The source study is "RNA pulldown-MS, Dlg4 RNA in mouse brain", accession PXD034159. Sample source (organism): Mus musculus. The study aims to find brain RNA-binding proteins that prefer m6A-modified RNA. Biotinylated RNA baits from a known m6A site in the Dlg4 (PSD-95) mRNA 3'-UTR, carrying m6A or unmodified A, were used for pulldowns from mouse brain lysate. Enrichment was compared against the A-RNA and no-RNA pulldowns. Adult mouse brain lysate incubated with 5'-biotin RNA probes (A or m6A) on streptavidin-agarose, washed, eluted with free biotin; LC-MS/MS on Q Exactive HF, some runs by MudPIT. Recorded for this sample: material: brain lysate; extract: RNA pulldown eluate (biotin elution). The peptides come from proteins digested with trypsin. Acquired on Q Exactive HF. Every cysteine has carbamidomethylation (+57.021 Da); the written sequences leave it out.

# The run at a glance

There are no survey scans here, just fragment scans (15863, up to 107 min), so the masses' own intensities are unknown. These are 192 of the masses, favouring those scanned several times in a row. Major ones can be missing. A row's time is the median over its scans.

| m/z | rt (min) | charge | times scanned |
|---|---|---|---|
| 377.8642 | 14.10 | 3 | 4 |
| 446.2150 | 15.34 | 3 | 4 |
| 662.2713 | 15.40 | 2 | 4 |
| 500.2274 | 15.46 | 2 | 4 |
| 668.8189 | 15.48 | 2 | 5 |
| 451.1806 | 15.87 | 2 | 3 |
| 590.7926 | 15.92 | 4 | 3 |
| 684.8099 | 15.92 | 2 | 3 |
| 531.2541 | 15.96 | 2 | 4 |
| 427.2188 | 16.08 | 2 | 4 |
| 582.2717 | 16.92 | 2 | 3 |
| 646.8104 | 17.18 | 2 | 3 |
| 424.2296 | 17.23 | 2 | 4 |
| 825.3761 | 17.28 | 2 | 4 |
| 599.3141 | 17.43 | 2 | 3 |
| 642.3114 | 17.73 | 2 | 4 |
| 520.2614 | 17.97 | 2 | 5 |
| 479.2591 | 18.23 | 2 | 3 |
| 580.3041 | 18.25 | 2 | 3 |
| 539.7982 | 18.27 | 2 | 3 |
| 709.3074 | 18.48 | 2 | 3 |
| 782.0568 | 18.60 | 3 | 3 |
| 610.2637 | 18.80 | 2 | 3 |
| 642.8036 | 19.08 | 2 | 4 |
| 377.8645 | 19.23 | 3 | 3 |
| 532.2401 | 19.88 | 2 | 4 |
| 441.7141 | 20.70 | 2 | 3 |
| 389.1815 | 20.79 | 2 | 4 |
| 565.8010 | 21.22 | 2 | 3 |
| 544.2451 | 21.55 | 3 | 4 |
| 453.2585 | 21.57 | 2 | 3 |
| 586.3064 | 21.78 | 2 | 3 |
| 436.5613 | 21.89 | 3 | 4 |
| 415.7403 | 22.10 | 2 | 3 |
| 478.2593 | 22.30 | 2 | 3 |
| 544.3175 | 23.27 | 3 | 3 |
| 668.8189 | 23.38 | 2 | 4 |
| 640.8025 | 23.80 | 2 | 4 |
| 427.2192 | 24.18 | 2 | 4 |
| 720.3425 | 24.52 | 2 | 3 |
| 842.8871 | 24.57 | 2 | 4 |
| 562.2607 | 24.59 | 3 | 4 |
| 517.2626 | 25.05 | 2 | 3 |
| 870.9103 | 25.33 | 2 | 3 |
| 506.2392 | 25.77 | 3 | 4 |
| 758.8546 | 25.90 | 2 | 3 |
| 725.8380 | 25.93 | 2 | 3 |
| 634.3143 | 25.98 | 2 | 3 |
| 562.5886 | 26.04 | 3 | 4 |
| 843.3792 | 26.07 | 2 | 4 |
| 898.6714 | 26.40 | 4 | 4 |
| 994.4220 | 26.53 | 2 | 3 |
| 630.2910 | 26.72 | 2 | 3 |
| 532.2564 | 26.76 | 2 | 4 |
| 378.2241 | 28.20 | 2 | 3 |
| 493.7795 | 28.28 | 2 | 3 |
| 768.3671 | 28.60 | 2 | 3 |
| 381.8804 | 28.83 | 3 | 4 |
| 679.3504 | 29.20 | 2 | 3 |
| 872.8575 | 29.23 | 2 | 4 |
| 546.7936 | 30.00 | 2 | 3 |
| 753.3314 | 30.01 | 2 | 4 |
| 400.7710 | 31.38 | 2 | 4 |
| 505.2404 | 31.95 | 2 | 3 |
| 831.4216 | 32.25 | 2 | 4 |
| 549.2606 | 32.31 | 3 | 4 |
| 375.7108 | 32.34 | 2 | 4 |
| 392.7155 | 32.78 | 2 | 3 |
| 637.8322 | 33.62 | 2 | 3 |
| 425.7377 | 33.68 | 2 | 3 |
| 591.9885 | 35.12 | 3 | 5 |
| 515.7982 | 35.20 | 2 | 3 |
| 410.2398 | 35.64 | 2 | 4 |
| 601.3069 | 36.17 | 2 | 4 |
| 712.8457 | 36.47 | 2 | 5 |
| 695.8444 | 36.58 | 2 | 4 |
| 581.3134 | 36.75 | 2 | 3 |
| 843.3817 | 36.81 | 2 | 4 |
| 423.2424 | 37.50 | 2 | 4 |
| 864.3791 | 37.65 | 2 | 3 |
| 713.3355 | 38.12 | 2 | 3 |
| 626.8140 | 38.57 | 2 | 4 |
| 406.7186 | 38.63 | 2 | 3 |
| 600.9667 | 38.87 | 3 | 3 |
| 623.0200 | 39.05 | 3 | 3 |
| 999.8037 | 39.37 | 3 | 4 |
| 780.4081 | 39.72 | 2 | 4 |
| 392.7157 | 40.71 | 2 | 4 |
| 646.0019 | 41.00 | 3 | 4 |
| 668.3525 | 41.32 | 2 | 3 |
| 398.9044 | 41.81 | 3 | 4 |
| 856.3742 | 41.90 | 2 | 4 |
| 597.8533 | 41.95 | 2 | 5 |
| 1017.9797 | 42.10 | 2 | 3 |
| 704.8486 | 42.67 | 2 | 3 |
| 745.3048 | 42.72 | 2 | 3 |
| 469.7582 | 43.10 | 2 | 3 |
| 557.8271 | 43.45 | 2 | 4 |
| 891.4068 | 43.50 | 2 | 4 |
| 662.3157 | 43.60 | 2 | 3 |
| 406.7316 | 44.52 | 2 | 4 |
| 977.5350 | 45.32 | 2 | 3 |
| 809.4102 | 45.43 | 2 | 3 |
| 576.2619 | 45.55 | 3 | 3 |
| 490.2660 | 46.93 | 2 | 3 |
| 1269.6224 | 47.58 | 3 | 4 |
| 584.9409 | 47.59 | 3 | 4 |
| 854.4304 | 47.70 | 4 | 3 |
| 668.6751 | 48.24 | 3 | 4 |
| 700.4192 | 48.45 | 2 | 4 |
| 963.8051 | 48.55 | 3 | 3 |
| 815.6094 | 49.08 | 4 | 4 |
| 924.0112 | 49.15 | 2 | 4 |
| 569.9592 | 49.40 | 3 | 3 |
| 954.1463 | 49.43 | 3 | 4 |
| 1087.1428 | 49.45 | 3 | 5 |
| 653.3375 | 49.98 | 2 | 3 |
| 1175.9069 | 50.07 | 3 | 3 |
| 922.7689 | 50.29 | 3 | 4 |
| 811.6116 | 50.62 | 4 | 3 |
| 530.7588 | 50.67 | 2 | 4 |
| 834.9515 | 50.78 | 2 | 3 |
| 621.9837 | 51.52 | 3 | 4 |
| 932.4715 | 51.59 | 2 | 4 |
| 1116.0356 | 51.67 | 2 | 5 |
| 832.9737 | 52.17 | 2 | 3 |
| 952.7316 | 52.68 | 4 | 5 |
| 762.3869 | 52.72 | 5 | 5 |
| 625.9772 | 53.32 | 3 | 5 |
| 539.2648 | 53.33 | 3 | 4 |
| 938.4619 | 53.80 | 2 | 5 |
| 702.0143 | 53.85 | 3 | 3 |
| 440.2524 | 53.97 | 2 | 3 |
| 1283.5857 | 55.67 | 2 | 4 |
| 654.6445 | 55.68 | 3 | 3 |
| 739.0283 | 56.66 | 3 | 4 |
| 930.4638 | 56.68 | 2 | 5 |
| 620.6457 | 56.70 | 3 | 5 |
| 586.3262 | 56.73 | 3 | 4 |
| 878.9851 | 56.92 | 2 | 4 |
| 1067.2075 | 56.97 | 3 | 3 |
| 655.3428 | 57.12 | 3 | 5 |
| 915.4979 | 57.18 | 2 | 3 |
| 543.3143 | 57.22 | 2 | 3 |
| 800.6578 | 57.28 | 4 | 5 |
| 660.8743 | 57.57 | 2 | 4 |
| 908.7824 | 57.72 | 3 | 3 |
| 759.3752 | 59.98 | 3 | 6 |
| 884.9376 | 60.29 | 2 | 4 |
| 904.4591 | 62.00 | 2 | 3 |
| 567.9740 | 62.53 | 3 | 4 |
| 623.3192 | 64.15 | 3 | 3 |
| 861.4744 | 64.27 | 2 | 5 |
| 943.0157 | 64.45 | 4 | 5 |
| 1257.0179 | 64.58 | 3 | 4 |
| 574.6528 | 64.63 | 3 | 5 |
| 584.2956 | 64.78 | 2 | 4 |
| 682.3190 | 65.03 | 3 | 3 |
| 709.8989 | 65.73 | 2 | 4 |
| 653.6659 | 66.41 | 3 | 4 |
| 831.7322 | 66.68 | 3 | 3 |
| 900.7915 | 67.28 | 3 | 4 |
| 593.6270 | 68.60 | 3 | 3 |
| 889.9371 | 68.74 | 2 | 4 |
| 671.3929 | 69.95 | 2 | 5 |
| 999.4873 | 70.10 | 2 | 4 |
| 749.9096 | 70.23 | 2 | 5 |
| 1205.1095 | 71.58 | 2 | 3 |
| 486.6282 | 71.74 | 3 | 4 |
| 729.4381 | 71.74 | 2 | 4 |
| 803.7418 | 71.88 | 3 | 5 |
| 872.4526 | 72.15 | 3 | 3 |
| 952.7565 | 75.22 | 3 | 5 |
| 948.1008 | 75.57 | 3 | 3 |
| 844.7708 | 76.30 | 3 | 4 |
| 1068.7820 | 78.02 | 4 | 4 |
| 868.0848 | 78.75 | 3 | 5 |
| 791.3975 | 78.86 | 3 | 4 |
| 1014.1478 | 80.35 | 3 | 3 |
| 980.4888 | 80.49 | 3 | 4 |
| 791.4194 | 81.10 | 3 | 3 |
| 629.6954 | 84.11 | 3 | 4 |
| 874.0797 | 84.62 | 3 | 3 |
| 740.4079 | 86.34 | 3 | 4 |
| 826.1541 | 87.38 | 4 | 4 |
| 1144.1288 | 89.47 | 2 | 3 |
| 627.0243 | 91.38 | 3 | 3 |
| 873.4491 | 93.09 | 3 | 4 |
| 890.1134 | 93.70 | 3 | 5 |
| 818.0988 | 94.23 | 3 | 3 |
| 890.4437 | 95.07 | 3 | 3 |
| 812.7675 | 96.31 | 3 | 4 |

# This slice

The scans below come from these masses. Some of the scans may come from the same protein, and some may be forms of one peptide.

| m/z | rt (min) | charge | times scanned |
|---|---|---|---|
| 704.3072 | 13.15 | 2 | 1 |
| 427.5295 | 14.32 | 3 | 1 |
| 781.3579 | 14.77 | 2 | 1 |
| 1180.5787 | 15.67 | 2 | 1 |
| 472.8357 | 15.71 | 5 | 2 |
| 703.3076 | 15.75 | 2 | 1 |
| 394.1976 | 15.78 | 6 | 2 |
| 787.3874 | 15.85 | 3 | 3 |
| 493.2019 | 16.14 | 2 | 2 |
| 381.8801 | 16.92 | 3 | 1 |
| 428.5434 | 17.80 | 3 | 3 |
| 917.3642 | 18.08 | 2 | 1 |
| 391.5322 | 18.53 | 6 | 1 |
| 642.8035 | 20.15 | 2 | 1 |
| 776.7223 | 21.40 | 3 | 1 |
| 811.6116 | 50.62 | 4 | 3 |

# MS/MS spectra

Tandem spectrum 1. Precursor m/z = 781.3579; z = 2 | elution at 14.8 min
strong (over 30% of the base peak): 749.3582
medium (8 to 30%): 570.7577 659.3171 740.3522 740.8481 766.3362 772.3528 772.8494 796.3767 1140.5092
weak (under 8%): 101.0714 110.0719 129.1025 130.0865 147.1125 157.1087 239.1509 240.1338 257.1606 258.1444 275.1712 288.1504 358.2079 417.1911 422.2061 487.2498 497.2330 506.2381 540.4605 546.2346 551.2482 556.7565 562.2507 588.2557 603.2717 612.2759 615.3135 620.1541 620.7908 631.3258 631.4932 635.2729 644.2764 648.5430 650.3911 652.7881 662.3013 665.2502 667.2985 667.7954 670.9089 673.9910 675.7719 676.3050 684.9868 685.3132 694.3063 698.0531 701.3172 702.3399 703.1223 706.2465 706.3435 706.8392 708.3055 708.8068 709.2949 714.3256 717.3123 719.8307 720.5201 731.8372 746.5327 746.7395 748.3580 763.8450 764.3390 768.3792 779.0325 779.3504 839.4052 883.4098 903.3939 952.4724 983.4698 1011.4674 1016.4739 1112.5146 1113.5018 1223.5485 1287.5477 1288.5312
Marked peaks: 749.3582: p-CH4SO++, 796.3767: b6, 772.8494: p-NH3++, 1140.5092: b9, 659.3171: b5, 570.7577: b9++, 772.3528: p-H2O++, 766.3362: y6, 644.2764: b10++, 546.2346: b4, 1011.4674: b8, 702.3399: y6-CH4SO, 358.2079: y3-CH4SO, 258.1444: y2-NH3, 422.2061: y3, 708.8068: b11++ isotope, 708.3055: b11++, 883.4098: b7, 275.1712: y2, 257.1606: y2-H2O, 417.1911: b3, 1223.5485: b10-CH4SO, 129.1025: y1-H2O, 903.3939: y7, 768.3792: a6, 147.1125: y1, 487.2498: y4-CH4SO, 551.2482: y4, 1112.5146: a9, 1287.5477: b10, 983.4698: a8, 615.3135: y5-CH4SO, 506.2381: b8++, 631.3258: a5, 497.2330: b8-H2O++, 694.3063: y11-H2O++, 839.4052: y7-CH4SO, 779.3504: b6-NH3, 635.2729: b10-H2O++, 562.2507: b9-NH3++, 101.0714: immonium Q, 288.1504: b2, 1016.4739: y8, 130.0865: y1-NH3, 110.0719: immonium H
Sequence: RMEELHSQEM[+15.9949]QK
Estimated probability: 0.99
Other candidates: none

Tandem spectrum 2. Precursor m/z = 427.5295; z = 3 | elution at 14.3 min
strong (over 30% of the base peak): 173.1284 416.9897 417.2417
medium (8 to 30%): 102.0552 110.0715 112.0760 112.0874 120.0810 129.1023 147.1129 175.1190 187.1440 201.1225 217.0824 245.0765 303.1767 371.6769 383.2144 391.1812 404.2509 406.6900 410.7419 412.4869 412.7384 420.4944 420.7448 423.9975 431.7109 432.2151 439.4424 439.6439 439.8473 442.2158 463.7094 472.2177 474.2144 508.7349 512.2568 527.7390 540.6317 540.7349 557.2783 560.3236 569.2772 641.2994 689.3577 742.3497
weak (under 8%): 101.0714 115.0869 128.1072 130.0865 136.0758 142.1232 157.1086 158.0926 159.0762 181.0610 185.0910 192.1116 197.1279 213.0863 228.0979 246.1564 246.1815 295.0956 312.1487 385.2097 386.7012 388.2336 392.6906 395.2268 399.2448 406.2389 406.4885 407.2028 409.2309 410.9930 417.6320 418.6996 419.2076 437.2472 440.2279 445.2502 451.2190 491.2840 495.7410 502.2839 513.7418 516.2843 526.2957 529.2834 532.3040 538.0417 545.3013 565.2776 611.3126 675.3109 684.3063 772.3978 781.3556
Marked peaks: 173.1284: a2, 540.7349: y8++, 175.1190: y1, 508.7349: y8-CH4SO++, 102.0552: immonium E, 689.3577: y5, 432.2151: y3, 303.1767: y2, 201.1225: b2, 474.2144: y7-H2O++, 112.0874: immonium R-NH3, 418.6996: y6++, 772.3978: y6-CH4SO, 386.7012: y6-CH4SO++, 158.0926: y1-NH3, 101.0714: immonium Q, 157.1086: y1-H2O
Sequence: SLDEM[+15.9949]EKQ[+0.9840]QR
Estimated probability: 0.95
Other candidates: none

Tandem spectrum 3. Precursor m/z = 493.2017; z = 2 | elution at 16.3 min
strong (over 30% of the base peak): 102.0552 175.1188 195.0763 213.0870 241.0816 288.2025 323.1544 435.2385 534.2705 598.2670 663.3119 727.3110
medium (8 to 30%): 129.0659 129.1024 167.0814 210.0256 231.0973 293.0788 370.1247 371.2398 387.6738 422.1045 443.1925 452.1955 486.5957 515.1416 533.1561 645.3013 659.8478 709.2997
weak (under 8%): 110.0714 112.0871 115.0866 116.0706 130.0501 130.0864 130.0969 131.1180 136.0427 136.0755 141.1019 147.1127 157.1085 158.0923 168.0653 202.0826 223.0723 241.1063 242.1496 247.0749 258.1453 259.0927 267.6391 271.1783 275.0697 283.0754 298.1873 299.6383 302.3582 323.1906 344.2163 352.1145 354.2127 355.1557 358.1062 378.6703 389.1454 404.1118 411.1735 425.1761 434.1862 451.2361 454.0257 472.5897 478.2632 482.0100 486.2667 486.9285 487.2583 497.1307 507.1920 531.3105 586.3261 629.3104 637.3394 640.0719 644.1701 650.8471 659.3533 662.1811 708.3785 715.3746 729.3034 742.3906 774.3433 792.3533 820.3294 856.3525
Marked peaks: 175.1188: y1, 663.3119: y5-CH4SO, 241.0816: b2-H2O, 102.0552: a1, 288.2025: y2, 727.3110: y5, 598.2670: y4, 534.2705: y4-CH4SO, 435.2385: y3, 231.0973: a2, 709.2997: y5-H2O, 533.1561: b4-H2O, 371.2398: y3-CH4SO, 370.1247: b3-H2O, 293.0788: int(EM[+31.9898]), 158.0923: y1-NH3, 259.0927: b2, 275.0697: int(EM[+31.9898]-H2O), 267.6391: y4-CH4SO++, 299.6383: y4++, 157.1085: y1-H2O, 792.3533: y6-CH4SO, 856.3525: y6, 112.0871: immonium R-NH3, 355.1557: y5-H2O++, 271.1783: y2-NH3
Sequence: EEEM[+31.9898]M[+15.9949]IR
Estimated probability: 0.90
Other candidates: none

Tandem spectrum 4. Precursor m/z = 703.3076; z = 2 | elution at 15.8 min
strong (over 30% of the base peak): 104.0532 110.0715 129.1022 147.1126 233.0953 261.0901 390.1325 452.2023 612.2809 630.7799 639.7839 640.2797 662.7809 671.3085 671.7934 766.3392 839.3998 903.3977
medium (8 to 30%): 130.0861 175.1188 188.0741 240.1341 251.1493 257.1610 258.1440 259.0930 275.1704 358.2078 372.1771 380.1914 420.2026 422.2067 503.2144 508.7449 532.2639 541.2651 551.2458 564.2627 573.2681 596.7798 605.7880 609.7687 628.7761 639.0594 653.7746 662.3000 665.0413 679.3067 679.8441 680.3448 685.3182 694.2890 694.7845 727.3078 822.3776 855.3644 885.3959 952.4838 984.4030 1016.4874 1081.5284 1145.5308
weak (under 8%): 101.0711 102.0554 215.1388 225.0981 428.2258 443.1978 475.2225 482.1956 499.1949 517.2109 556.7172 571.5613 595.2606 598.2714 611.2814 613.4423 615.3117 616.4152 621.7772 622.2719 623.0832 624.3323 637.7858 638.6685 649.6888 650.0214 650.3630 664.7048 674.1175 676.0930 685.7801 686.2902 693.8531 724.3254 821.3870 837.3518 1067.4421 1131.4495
Compared with scan 1, the neutral mass is about 156.10 Da lighter. Recurring here: scan 1's y1, y2, y3, y4, y6, y7 and y8. Moved by the same mass: scan 1's b3 to 261.0901 (b2 here), b4 to 390.1325 (b3 here), b5 to 503.2144 (b4 here), b6 to 640.2797 (b5 here), b7 to 727.3078 (b6 here).
Marked peaks: 261.0901: b2, 390.1325: b3, 671.3085: p-CH4SO++, 766.3392: y6, 903.3977: y7, 839.3998: y7-CH4SO, 129.1022: y1-H2O, 110.0715: immonium H, 233.0953: a2, 640.2797: b5, 147.1126: y1, 612.2809: a5, 452.2023: y7++, 104.0532: immonium M, 258.1440: y2-NH3, 984.4030: b8, 130.0861: y1-NH3, 422.2067: y3, 628.7761: y10-H2O++, 727.3078: b6, 420.2026: y7-CH4SO++, 679.3067: y5, 573.2681: y9++, 259.0930: int(EE), 358.2078: y3-CH4SO, 952.4838: y8-CH4SO, 551.2458: y4, 257.1610: y2-H2O, 1081.5284: y9-CH4SO, 503.2144: b4, 251.1493: int(LH), 1016.4874: y8, 275.1704: y2, 564.2627: y9-H2O++, 508.7449: y8++, 1145.5308: y9, 372.1771: int(EEL), 380.1914: int(ELH), 605.7880: y10-CH4SO++, 541.2651: y9-CH4SO++, 855.3644: b7, 101.0711: immonium Q, 1131.4495: b9, 637.7858: y10++, 102.0554: immonium E, 475.2225: a4, 1067.4421: b9-CH4SO, 443.1978: y7-H2O++, 615.3117: y5-CH4SO, 225.0981: int(HS), 482.1956: int(HSQE), 837.3518: b7-H2O
Sequence: MEELHSQEM[+15.9949]QK
Estimated probability: 0.99
Other candidates: none

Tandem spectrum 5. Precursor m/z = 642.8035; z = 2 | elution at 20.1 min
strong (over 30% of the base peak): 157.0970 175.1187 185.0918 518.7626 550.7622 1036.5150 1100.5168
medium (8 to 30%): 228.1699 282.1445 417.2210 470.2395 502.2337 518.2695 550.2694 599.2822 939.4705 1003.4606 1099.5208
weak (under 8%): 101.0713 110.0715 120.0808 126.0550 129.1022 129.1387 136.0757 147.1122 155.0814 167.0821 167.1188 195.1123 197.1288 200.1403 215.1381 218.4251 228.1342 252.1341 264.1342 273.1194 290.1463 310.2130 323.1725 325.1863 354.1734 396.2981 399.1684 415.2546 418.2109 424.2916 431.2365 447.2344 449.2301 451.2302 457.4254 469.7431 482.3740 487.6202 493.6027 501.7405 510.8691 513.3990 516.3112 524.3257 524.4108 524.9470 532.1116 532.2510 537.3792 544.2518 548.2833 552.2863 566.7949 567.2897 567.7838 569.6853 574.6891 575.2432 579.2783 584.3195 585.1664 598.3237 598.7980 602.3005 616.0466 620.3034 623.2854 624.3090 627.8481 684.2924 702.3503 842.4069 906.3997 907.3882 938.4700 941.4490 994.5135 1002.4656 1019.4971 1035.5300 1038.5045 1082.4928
Marked peaks: 157.0970: a2, 550.7622: y10++, 185.0918: b2, 518.7626: y10-CH4SO++, 175.1187: y1, 1036.5150: y10-CH4SO, 1100.5168: y10, 1003.4606: y9, 599.2822: y11++, 282.1445: b3, 502.2337: y9++, 567.2897: y11-CH4SO++, 195.1123: int(PP), 264.1342: b3-H2O, 273.1194: y2-NH3, 702.3503: y6, 906.3997: y8, 842.4069: y8-CH4SO, 101.0713: immonium Q, 228.1342: int(LN), 155.0814: int(PG), 532.2510: y4, 200.1403: int(LN-CO), 290.1463: y2, 167.1188: int(PP-CO), 252.1341: int(PPG), 167.0821: b2-H2O, 399.1684: int(PPGM[+15.9949]), 418.2109: y3
Sequence: SPPPGM[+15.9949]GLNQN[+0.9840]R
Estimated probability: 0.75
Other candidates: SPPPGM[+15.9949]GLN[+0.9840]QNR (0.20)
The peaks do not settle the modification site.

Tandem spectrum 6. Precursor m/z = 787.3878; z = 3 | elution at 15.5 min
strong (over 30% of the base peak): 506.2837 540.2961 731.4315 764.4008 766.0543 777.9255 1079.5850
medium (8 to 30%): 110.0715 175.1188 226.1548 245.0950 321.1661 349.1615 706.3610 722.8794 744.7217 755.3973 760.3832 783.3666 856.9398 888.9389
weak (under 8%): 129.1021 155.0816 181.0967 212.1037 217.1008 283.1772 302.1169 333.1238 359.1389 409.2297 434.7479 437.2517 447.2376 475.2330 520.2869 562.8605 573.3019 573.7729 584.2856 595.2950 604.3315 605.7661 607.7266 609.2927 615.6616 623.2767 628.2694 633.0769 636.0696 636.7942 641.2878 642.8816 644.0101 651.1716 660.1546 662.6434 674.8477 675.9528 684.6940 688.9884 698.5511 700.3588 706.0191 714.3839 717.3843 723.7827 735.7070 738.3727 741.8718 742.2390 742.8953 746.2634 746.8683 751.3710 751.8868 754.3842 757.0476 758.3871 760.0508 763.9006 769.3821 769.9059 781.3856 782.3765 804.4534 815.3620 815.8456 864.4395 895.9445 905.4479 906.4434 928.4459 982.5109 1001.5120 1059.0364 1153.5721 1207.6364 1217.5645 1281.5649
Marked peaks: 766.0543: p-CH4SO+++, 731.4315: y6, 506.2837: y4, 540.2961: y10++, 1079.5850: y10, 888.9389: y19++, 175.1188: y1, 856.9398: y19-CH4SO++, 706.3610: y14++, 349.1615: int(PGGH), 110.0715: immonium H, 245.0950: b2, 520.2869: b6-CH4SO, 781.3856: p-H2O+++, 641.2878: b15++, 359.1389: b4, 434.7479: y7++, 1217.5645: b15-CH4SO, 738.3727: y24+++, 605.7661: b14++, 1281.5649: b15, 1207.6364: y12, 409.2297: y3, 437.2517: int(PGGPK), 604.3315: y12++, 181.0967: b2-CH4SO, 815.3620: b19++, 584.2856: b6, 283.1772: int(GPK), 475.2330: b11++, 333.1238: int(GM[+15.9949]GA), 217.1008: a2, 212.1037: int(PGG), 302.1169: b3, 1001.5120: y21++
Sequence: M[+15.9949]PGGPKPGGGPGM[+15.9949]GAPGGHPKPPHR
Estimated probability: 0.99
Other candidates: none

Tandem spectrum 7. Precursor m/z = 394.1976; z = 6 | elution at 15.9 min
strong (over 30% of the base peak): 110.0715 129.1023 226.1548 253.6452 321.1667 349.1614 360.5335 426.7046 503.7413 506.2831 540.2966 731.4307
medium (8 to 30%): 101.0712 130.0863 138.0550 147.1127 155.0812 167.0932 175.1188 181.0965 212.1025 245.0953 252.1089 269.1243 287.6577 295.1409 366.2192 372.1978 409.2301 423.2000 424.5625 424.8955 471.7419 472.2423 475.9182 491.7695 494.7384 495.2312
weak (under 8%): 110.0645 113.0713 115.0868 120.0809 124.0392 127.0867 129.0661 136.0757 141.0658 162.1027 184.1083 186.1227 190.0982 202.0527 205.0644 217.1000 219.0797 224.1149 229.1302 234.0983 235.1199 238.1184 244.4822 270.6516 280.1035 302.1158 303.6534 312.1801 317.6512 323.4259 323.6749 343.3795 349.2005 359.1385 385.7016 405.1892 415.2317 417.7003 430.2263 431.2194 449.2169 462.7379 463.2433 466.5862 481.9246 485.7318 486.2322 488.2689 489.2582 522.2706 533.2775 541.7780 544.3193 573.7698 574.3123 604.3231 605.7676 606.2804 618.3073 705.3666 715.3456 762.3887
Same neutral mass as scan 6, in a different charge state and at about the same time. Recurring here: that scan's b4, b14++, y1, y3, y4, y6, y10++ and y12++.
Marked peaks: 506.2831: y4, 540.2966: y10++, 360.5335: y10+++, 226.1548: int(PK), 503.7413: b12++, 110.0715: immonium H, 349.1614: int(PGGH), 253.6452: y4++, 731.4307: y6, 426.7046: b10++, 491.7695: y9++, 175.1188: y1, 409.2301: y3, 212.1025: int(PGG), 494.7384: b12-H2O++, 155.0812: int(PG), 366.2192: y6++, 101.0712: int(GA-CO), 181.0965: b2-CH4SO, 252.1089: int(GGH), 269.1243: int(PGGG), 495.2312: b12-NH3++, 245.0953: b2, 423.2000: int(PGGGPG), 295.1409: b4-CH4SO, 205.0644: int(GM[+15.9949]), 574.3123: int(PGGHPK), 604.3231: y12++, 359.1385: b4, 244.4822: y6+++, 417.7003: b10-H2O++, 129.0661: int(GA), 127.0867: int(PG-CO), 488.2689: y4-H2O, 489.2582: y4-NH3, 312.1801: y2, 302.1158: b3, 217.1000: a2, 235.1199: int(HP), 238.1184: b3-CH4SO, 605.7676: b14++
Sequence: M[+15.9949]PGGPKPGGGPGM[+15.9949]GAPGGHPKPPHR
Estimated probability: 0.98
Other candidates: none

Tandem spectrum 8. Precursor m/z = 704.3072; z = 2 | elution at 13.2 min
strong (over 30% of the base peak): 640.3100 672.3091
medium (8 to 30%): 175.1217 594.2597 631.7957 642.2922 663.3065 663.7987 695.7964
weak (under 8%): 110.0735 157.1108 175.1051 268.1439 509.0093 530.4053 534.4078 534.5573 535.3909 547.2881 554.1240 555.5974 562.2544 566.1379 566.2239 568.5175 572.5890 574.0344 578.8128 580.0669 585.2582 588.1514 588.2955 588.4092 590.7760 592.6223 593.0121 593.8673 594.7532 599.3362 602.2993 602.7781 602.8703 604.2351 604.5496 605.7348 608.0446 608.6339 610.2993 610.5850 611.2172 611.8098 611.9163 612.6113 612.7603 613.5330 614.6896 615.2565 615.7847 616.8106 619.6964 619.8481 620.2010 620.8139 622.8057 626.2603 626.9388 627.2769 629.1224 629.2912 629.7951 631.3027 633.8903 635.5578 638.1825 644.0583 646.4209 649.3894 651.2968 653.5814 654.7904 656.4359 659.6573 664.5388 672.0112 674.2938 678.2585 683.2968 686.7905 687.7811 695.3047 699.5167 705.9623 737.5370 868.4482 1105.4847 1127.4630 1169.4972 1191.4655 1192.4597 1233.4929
Marked peaks: 672.3091: p-CH4SO++, 175.1217: y1, 695.7964: p-NH3++, 695.3047: p-H2O++, 1169.4972: b9-CH4SO, 1233.4929: b9, 268.1439: b2
Sequence: [-17.0265]-QREM[+15.9949]EEQM[+15.9949]RR
Estimated probability: 0.60
Other candidates: none

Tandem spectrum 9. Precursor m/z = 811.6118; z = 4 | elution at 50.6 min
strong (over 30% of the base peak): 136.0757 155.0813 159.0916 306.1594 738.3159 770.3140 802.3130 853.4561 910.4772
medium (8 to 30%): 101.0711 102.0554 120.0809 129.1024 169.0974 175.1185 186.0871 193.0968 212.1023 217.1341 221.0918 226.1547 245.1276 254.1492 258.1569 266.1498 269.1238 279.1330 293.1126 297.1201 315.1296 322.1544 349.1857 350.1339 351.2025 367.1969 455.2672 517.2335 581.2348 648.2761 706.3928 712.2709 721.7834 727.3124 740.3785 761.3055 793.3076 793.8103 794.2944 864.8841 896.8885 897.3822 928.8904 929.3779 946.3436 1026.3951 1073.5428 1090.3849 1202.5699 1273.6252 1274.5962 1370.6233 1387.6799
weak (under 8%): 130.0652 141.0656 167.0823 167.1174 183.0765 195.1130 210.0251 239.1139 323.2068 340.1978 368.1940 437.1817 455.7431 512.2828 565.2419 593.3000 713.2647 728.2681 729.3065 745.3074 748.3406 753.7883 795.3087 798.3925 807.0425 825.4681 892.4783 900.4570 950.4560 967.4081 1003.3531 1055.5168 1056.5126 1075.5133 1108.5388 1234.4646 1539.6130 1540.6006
Marked peaks: 770.3140: y15-CH4SO++, 136.0757: immonium Y, 802.3130: y15++, 910.4772: b11, 853.4561: b10, 306.1594: y2, 254.1492: int(PGV), 1073.5428: b12, 120.0809: immonium F, 266.1498: int(PPA), 102.0554: immonium E, 1202.5699: b13, 897.3822: y18-CH4SO++ isotope, 1273.6252: b14, 217.1341: a2, 1387.6799: b15, 928.8904: y18++, 793.8103: y15-NH3++, 245.1276: b2, 1090.3849: y10, 455.2672: b4, 793.3076: y15-H2O++, 740.3785: b9, 175.1185: y1, 367.1969: int(PPAT), 269.1238: int(NPG), 297.1201: int(EAN-H2O), 315.1296: int(EAN), 896.8885: y18-CH4SO++, 350.1339: int(GYE), 1370.6233: b15-NH3, 946.3436: y8, 351.2025: int(PGVP), 565.2419: y5, 1003.3531: y9, 368.1940: int(NPGV), 753.7883: y14++, 892.4783: b11-H2O, 1056.5126: b12-H2O isotope, 1055.5168: b12-H2O, 728.2681: y6, 512.2828: b5, 1539.6130: y15-CH4SO
Sequence: FPPLGGGGGIGYEANPGVPPATM[+15.9949]SGSMM[+31.9898]GSDMR
Estimated probability: 0.80
Other candidates: FPPLGGGGGIGYEANPGVPPATM[+15.9949]SGSM[+31.9898]MGSDMR (0.10)
The peaks do not settle the modification site.

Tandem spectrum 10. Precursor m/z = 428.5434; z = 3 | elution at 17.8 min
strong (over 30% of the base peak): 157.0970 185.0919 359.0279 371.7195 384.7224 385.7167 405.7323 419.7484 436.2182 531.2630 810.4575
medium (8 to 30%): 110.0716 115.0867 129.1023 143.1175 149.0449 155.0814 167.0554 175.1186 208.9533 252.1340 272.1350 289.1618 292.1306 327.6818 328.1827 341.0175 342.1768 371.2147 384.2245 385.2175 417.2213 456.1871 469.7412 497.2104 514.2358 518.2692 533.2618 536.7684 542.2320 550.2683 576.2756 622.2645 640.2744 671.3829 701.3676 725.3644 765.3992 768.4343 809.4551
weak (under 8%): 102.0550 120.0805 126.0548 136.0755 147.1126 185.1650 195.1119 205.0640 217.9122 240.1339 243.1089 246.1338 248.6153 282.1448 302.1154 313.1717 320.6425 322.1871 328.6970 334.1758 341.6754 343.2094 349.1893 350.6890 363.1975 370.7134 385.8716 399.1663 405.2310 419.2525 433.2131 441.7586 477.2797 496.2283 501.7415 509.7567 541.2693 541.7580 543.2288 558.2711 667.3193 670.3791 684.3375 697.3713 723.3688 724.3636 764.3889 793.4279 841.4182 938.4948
Marked peaks: 531.2630: y4, 157.0970: a2, 436.2182: b5, 185.0919: b2, 640.2744: b7, 518.2692: y10-CH4SO++, 417.2213: y3, 514.2358: y4-NH3, 175.1186: y1, 701.3676: y6, 456.1871: int(PPGM[+15.9949]G), 622.2645: b7-H2O, 469.7412: y9-CH4SO++, 289.1618: y2, 272.1350: y2-NH3, 252.1340: int(PPG), 550.2683: y10++, 576.2756: b7-CH4SO, 501.7415: y9++, 282.1448: b3, 684.3375: y6-NH3, 541.7580: y10-NH3++, 349.1893: int(PPPG), 399.1663: int(PPGM[+15.9949]), 302.1154: int(PGM[+15.9949])
Sequence: SPPPGM[+15.9949]GLNQNR
Estimated probability: 0.99
Other candidates: none

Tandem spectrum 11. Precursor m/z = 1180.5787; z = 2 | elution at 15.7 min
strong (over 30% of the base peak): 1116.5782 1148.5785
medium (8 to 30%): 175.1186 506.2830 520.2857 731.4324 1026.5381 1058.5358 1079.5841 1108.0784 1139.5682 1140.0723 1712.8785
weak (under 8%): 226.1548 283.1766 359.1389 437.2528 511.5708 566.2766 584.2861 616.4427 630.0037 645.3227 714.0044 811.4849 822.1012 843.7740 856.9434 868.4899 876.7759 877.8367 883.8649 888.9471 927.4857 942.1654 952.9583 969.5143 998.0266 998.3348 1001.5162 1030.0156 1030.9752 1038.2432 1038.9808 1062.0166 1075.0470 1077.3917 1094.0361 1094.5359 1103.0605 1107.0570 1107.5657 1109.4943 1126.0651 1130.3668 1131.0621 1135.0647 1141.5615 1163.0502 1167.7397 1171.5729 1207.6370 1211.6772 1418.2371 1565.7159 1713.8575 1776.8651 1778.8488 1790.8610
Same neutral mass as scan 7, at another charge and at about the same time. Shared peaks include that scan's b4, y1, y4 and y6.
Marked peaks: 1148.5785: p-CH4SO++, 506.2830: y4, 1058.5358: y23++, 1026.5381: y23-CH4SO++, 731.4324: y6, 175.1186: y1, 1712.8785: y19-CH4SO, 520.2857: b6-CH4SO, 1079.5841: y10, 1171.5729: p-H2O++, 1030.0156: y22++, 1776.8651: y19, 584.2861: b6, 1107.5657: y24++ isotope, 998.0266: y22-CH4SO++, 888.9471: y19++, 1001.5162: y21++, 283.1766: int(GPK), 868.4899: y7, 1207.6370: y12, 856.9434: y19-CH4SO++, 359.1389: b4, 1107.0570: y24++, 969.5143: y21-CH4SO++, 437.2528: int(PGGPK), 566.2766: b6-H2O
Sequence: M[+15.9949]PGGPKPGGGPGM[+15.9949]GAPGGHPKPPHR
Estimated probability: 0.90
Other candidates: none

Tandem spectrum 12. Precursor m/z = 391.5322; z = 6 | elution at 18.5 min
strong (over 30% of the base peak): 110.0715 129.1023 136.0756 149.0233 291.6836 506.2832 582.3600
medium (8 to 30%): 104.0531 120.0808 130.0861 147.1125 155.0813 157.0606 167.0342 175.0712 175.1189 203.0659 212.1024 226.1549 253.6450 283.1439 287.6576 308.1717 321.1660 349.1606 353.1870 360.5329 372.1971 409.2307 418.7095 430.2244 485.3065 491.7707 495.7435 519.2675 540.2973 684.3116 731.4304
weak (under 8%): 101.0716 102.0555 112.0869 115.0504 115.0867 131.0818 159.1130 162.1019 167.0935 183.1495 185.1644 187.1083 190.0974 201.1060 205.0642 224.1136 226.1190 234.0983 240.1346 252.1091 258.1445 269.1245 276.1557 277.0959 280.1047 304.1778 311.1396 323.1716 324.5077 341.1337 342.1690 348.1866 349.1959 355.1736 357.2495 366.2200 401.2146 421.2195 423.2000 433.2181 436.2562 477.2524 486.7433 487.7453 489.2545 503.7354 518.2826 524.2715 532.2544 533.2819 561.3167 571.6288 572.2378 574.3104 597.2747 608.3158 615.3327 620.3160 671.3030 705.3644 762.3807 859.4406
Against scan 6, the neutral mass is about 15.99 Da lighter. Recurring here: scan 6's y1, y3, y4, y6 and y10++.
Marked peaks: 110.0715: immonium H, 506.2832: y4, 360.5329: y10+++, 540.2973: y10++, 104.0531: immonium M, 175.1189: y1, 731.4304: y6, 495.7435: b12++, 253.6450: y4++, 349.1606: int(PGGH), 491.7707: y9++, 418.7095: b10++, 409.2307: y3, 212.1024: int(PGG), 269.1245: int(PGGG), 252.1091: int(GGH), 366.2200: y6++, 226.1190: int(GAP), 201.1060: a2, 423.2000: int(PGGGPG), 574.3104: int(PGGHPK), 112.0869: immonium R-NH3, 489.2545: y4-NH3, 486.7433: b12-H2O++
Sequence: MPGGPKPGGGPGM[+15.9949]GAPGGHPKPPHR
Estimated probability: 0.85
Other candidates: none

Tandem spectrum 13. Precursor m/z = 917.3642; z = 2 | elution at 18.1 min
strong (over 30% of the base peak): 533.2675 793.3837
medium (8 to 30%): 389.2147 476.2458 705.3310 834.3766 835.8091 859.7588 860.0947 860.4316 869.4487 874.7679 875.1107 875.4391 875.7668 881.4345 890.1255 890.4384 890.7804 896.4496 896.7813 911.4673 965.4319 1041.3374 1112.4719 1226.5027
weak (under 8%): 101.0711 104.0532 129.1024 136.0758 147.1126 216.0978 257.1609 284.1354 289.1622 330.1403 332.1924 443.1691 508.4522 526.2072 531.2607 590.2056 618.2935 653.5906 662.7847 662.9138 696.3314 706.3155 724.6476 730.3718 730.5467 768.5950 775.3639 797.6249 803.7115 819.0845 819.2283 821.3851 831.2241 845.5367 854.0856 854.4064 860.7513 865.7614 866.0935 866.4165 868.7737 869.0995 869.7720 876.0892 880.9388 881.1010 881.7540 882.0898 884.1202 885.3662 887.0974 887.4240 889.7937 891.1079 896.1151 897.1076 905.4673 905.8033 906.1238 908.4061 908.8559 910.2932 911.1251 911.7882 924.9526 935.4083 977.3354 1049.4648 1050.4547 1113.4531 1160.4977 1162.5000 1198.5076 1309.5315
Marked peaks: 793.3837: y8, 533.2675: y6, 965.4319: y10, 389.2147: y4, 476.2458: y5, 1041.3374: b11, 1226.5027: y12, 1112.4719: y11, 332.1924: y3, 147.1126: y1, 136.0758: immonium Y, 696.3314: y7, 590.2056: b7-H2O, 129.1024: y1-H2O, 443.1691: b6-H2O, 216.0978: int(GGT), 908.4061: y9, 104.0532: immonium M, 101.0711: immonium Q, 885.3662: p-CH4SO++, 257.1609: y2-H2O, 330.1403: int(SGGQ), 908.8559: p-NH3++
Sequence: MGGGGTM[+15.9949]NM[+15.9949]GDPYGSGGQK
Estimated probability: 0.98
Other candidates: none

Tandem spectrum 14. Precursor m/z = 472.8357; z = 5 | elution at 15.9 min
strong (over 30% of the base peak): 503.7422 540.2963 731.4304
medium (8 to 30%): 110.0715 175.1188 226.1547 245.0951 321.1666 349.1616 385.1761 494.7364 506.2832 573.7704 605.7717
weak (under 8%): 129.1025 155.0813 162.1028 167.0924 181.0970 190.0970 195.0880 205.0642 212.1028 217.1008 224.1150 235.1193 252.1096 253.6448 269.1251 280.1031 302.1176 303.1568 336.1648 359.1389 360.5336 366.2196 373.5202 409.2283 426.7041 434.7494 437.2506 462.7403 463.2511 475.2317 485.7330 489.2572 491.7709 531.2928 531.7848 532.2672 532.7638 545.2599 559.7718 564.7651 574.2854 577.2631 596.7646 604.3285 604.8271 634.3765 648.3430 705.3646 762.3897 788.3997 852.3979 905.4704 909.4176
Same neutral mass as scan 7, in a different charge state and at about the same time. The peaks in common include scan 7's y4, y4++, y6, y6++, y9++, y10++, y10+++ and y12++.
Marked peaks: 540.2963: y10++, 503.7422: b12++, 731.4304: y6, 349.1616: int(PGGH), 506.2832: y4, 605.7717: b14++, 494.7364: b12-H2O++, 110.0715: immonium H, 175.1188: y1, 226.1547: int(PK), 245.0951: b2, 491.7709: y9++, 360.5336: y10+++, 426.7041: b10++, 167.0924: int(GH-CO), 181.0970: b2-CH4SO, 359.1389: b4, 596.7646: b14-H2O++, 604.8271: y12++ isotope, 604.3285: y12++, 434.7494: y7++, 577.2631: b13++, 409.2283: y3, 489.2572: y4-NH3, 634.3765: y5, 531.7848: y10-NH3++, 205.0642: int(GM[+15.9949]), 212.1028: int(PGG), 852.3979: b10, 302.1176: b3, 269.1251: int(PGGG), 475.2317: b11++, 253.6448: y4++, 437.2506: int(PGGPK), 252.1096: int(GGH), 195.0880: int(GH), 788.3997: b10-CH4SO, 235.1193: int(HP), 155.0813: int(PG), 217.1008: a2, 366.2196: y6++
Sequence: M[+15.9949]PGGPKPGGGPGM[+15.9949]GAPGGHPKPPHR
Estimated probability: 0.99
Other candidates: none

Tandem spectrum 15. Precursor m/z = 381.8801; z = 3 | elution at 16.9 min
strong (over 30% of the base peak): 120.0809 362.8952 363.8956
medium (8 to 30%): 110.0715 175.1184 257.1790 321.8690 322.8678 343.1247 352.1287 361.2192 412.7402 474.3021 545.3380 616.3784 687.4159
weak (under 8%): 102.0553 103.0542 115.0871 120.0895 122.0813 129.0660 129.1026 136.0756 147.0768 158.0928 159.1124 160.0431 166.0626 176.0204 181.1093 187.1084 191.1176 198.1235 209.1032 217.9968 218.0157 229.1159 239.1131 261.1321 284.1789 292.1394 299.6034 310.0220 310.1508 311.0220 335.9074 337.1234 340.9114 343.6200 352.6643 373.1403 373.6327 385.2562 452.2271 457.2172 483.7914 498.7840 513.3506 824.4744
Marked peaks: 120.0809: immonium F, 110.0715: immonium H, 687.4159: y7, 361.2192: y3, 616.3784: y6, 412.7402: y8++, 175.1184: y1, 545.3380: y5, 474.3021: y4, 310.1508: int(ATH), 209.1032: int(HA), 191.1176: a2, 239.1131: int(TH), 824.4744: y8, 457.2172: b4, 229.1159: b4++, 159.1124: int(SV-CO), 187.1084: int(SV), 498.7840: y10++, 292.1394: int(ATH-H2O), 181.1093: int(HA-CO), 158.0928: y1-NH3
Sequence: FATHAAALSVR
Estimated probability: 0.99
Other candidates: none

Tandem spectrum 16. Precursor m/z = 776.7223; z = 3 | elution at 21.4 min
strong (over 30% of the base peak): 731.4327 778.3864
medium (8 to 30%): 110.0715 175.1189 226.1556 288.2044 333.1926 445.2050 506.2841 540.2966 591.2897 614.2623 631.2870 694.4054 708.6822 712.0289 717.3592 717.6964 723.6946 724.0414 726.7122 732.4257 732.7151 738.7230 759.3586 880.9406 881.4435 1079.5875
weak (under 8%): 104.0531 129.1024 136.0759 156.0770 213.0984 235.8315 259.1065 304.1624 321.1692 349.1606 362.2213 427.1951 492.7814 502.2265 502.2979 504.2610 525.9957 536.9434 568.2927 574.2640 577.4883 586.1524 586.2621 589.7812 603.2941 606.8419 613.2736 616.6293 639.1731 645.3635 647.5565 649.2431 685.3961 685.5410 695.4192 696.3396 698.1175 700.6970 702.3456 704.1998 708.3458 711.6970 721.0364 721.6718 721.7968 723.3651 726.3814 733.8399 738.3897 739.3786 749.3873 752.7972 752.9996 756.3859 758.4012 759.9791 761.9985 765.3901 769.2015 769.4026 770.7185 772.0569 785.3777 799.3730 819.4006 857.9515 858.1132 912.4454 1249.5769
Against scan 12, this peptide measures about 16.00 Da lighter. The peaks in common include scan 12's y1, y4, y6 and y10++.
Marked peaks: 731.4327: y6, 540.2966: y10++, 506.2841: y4, 175.1189: y1, 881.4435: y19++ isotope, 110.0715: immonium H, 880.9406: y19++, 1079.5875: y10, 1249.5769: b15, 700.6970: y23+++, 799.3730: b19++, 568.2927: b6, 104.0531: immonium M, 770.7185: p-H2O+++, 589.7812: b14++
Sequence: MPGGPKPGGGPGMGAPGGHPKPPHR
Estimated probability: 0.90
Other candidates: none

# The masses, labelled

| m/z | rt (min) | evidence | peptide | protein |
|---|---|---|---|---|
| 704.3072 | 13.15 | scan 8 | [-17.0265]-QREM[+15.9949]EEQM[+15.9949]RR (uncertain) | Sfpq, if the peptide is right |
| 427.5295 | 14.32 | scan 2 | SLDEM[+15.9949]EKQ[+0.9840]QR | Sfpq |
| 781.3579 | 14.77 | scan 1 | RMEELHSQEM[+15.9949]QK | Sfpq |
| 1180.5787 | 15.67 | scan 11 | M[+15.9949]PGGPKPGGGPGM[+15.9949]GAPGGHPKPPHR | Sfpq |
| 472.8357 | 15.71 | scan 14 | M[+15.9949]PGGPKPGGGPGM[+15.9949]GAPGGHPKPPHR | Sfpq |
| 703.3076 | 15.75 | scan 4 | MEELHSQEM[+15.9949]QK | Sfpq |
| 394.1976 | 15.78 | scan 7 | M[+15.9949]PGGPKPGGGPGM[+15.9949]GAPGGHPKPPHR | Sfpq |
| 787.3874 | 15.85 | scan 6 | M[+15.9949]PGGPKPGGGPGM[+15.9949]GAPGGHPKPPHR | Sfpq |
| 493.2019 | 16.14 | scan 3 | EEEM[+31.9898]M[+15.9949]IR | Sfpq |
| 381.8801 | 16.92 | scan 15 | FATHAAALSVR | Sfpq |
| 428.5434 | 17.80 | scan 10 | SPPPGM[+15.9949]GLNQNR | Sfpq |
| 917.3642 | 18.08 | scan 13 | MGGGGTM[+15.9949]NM[+15.9949]GDPYGSGGQK | Sfpq |
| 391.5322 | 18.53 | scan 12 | MPGGPKPGGGPGM[+15.9949]GAPGGHPKPPHR | Sfpq |
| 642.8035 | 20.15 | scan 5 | SPPPGM[+15.9949]GLNQN[+0.9840]R (site uncertain) | Sfpq |
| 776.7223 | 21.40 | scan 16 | MPGGPKPGGGPGMGAPGGHPKPPHR | Sfpq |
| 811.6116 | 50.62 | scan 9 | FPPLGGGGGIGYEANPGVPPATM[+15.9949]SGSMM[+31.9898]GSDMR (site uncertain) | Sfpq |

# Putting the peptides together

- Scans 1, 2, 3, 4, 5, 6, 7, 9, 10, 11, 12, 13, 14, 15 and 16: 9 peptides of Splicing factor, proline- and glutamine-rich (Sfpq, Q8VIJ6). These scans cover residues 33-44, 204-228, 358-368, 488-497, 540-551, 567-573 and 604-655 of its 699 residues. Scan 8 may belong here too.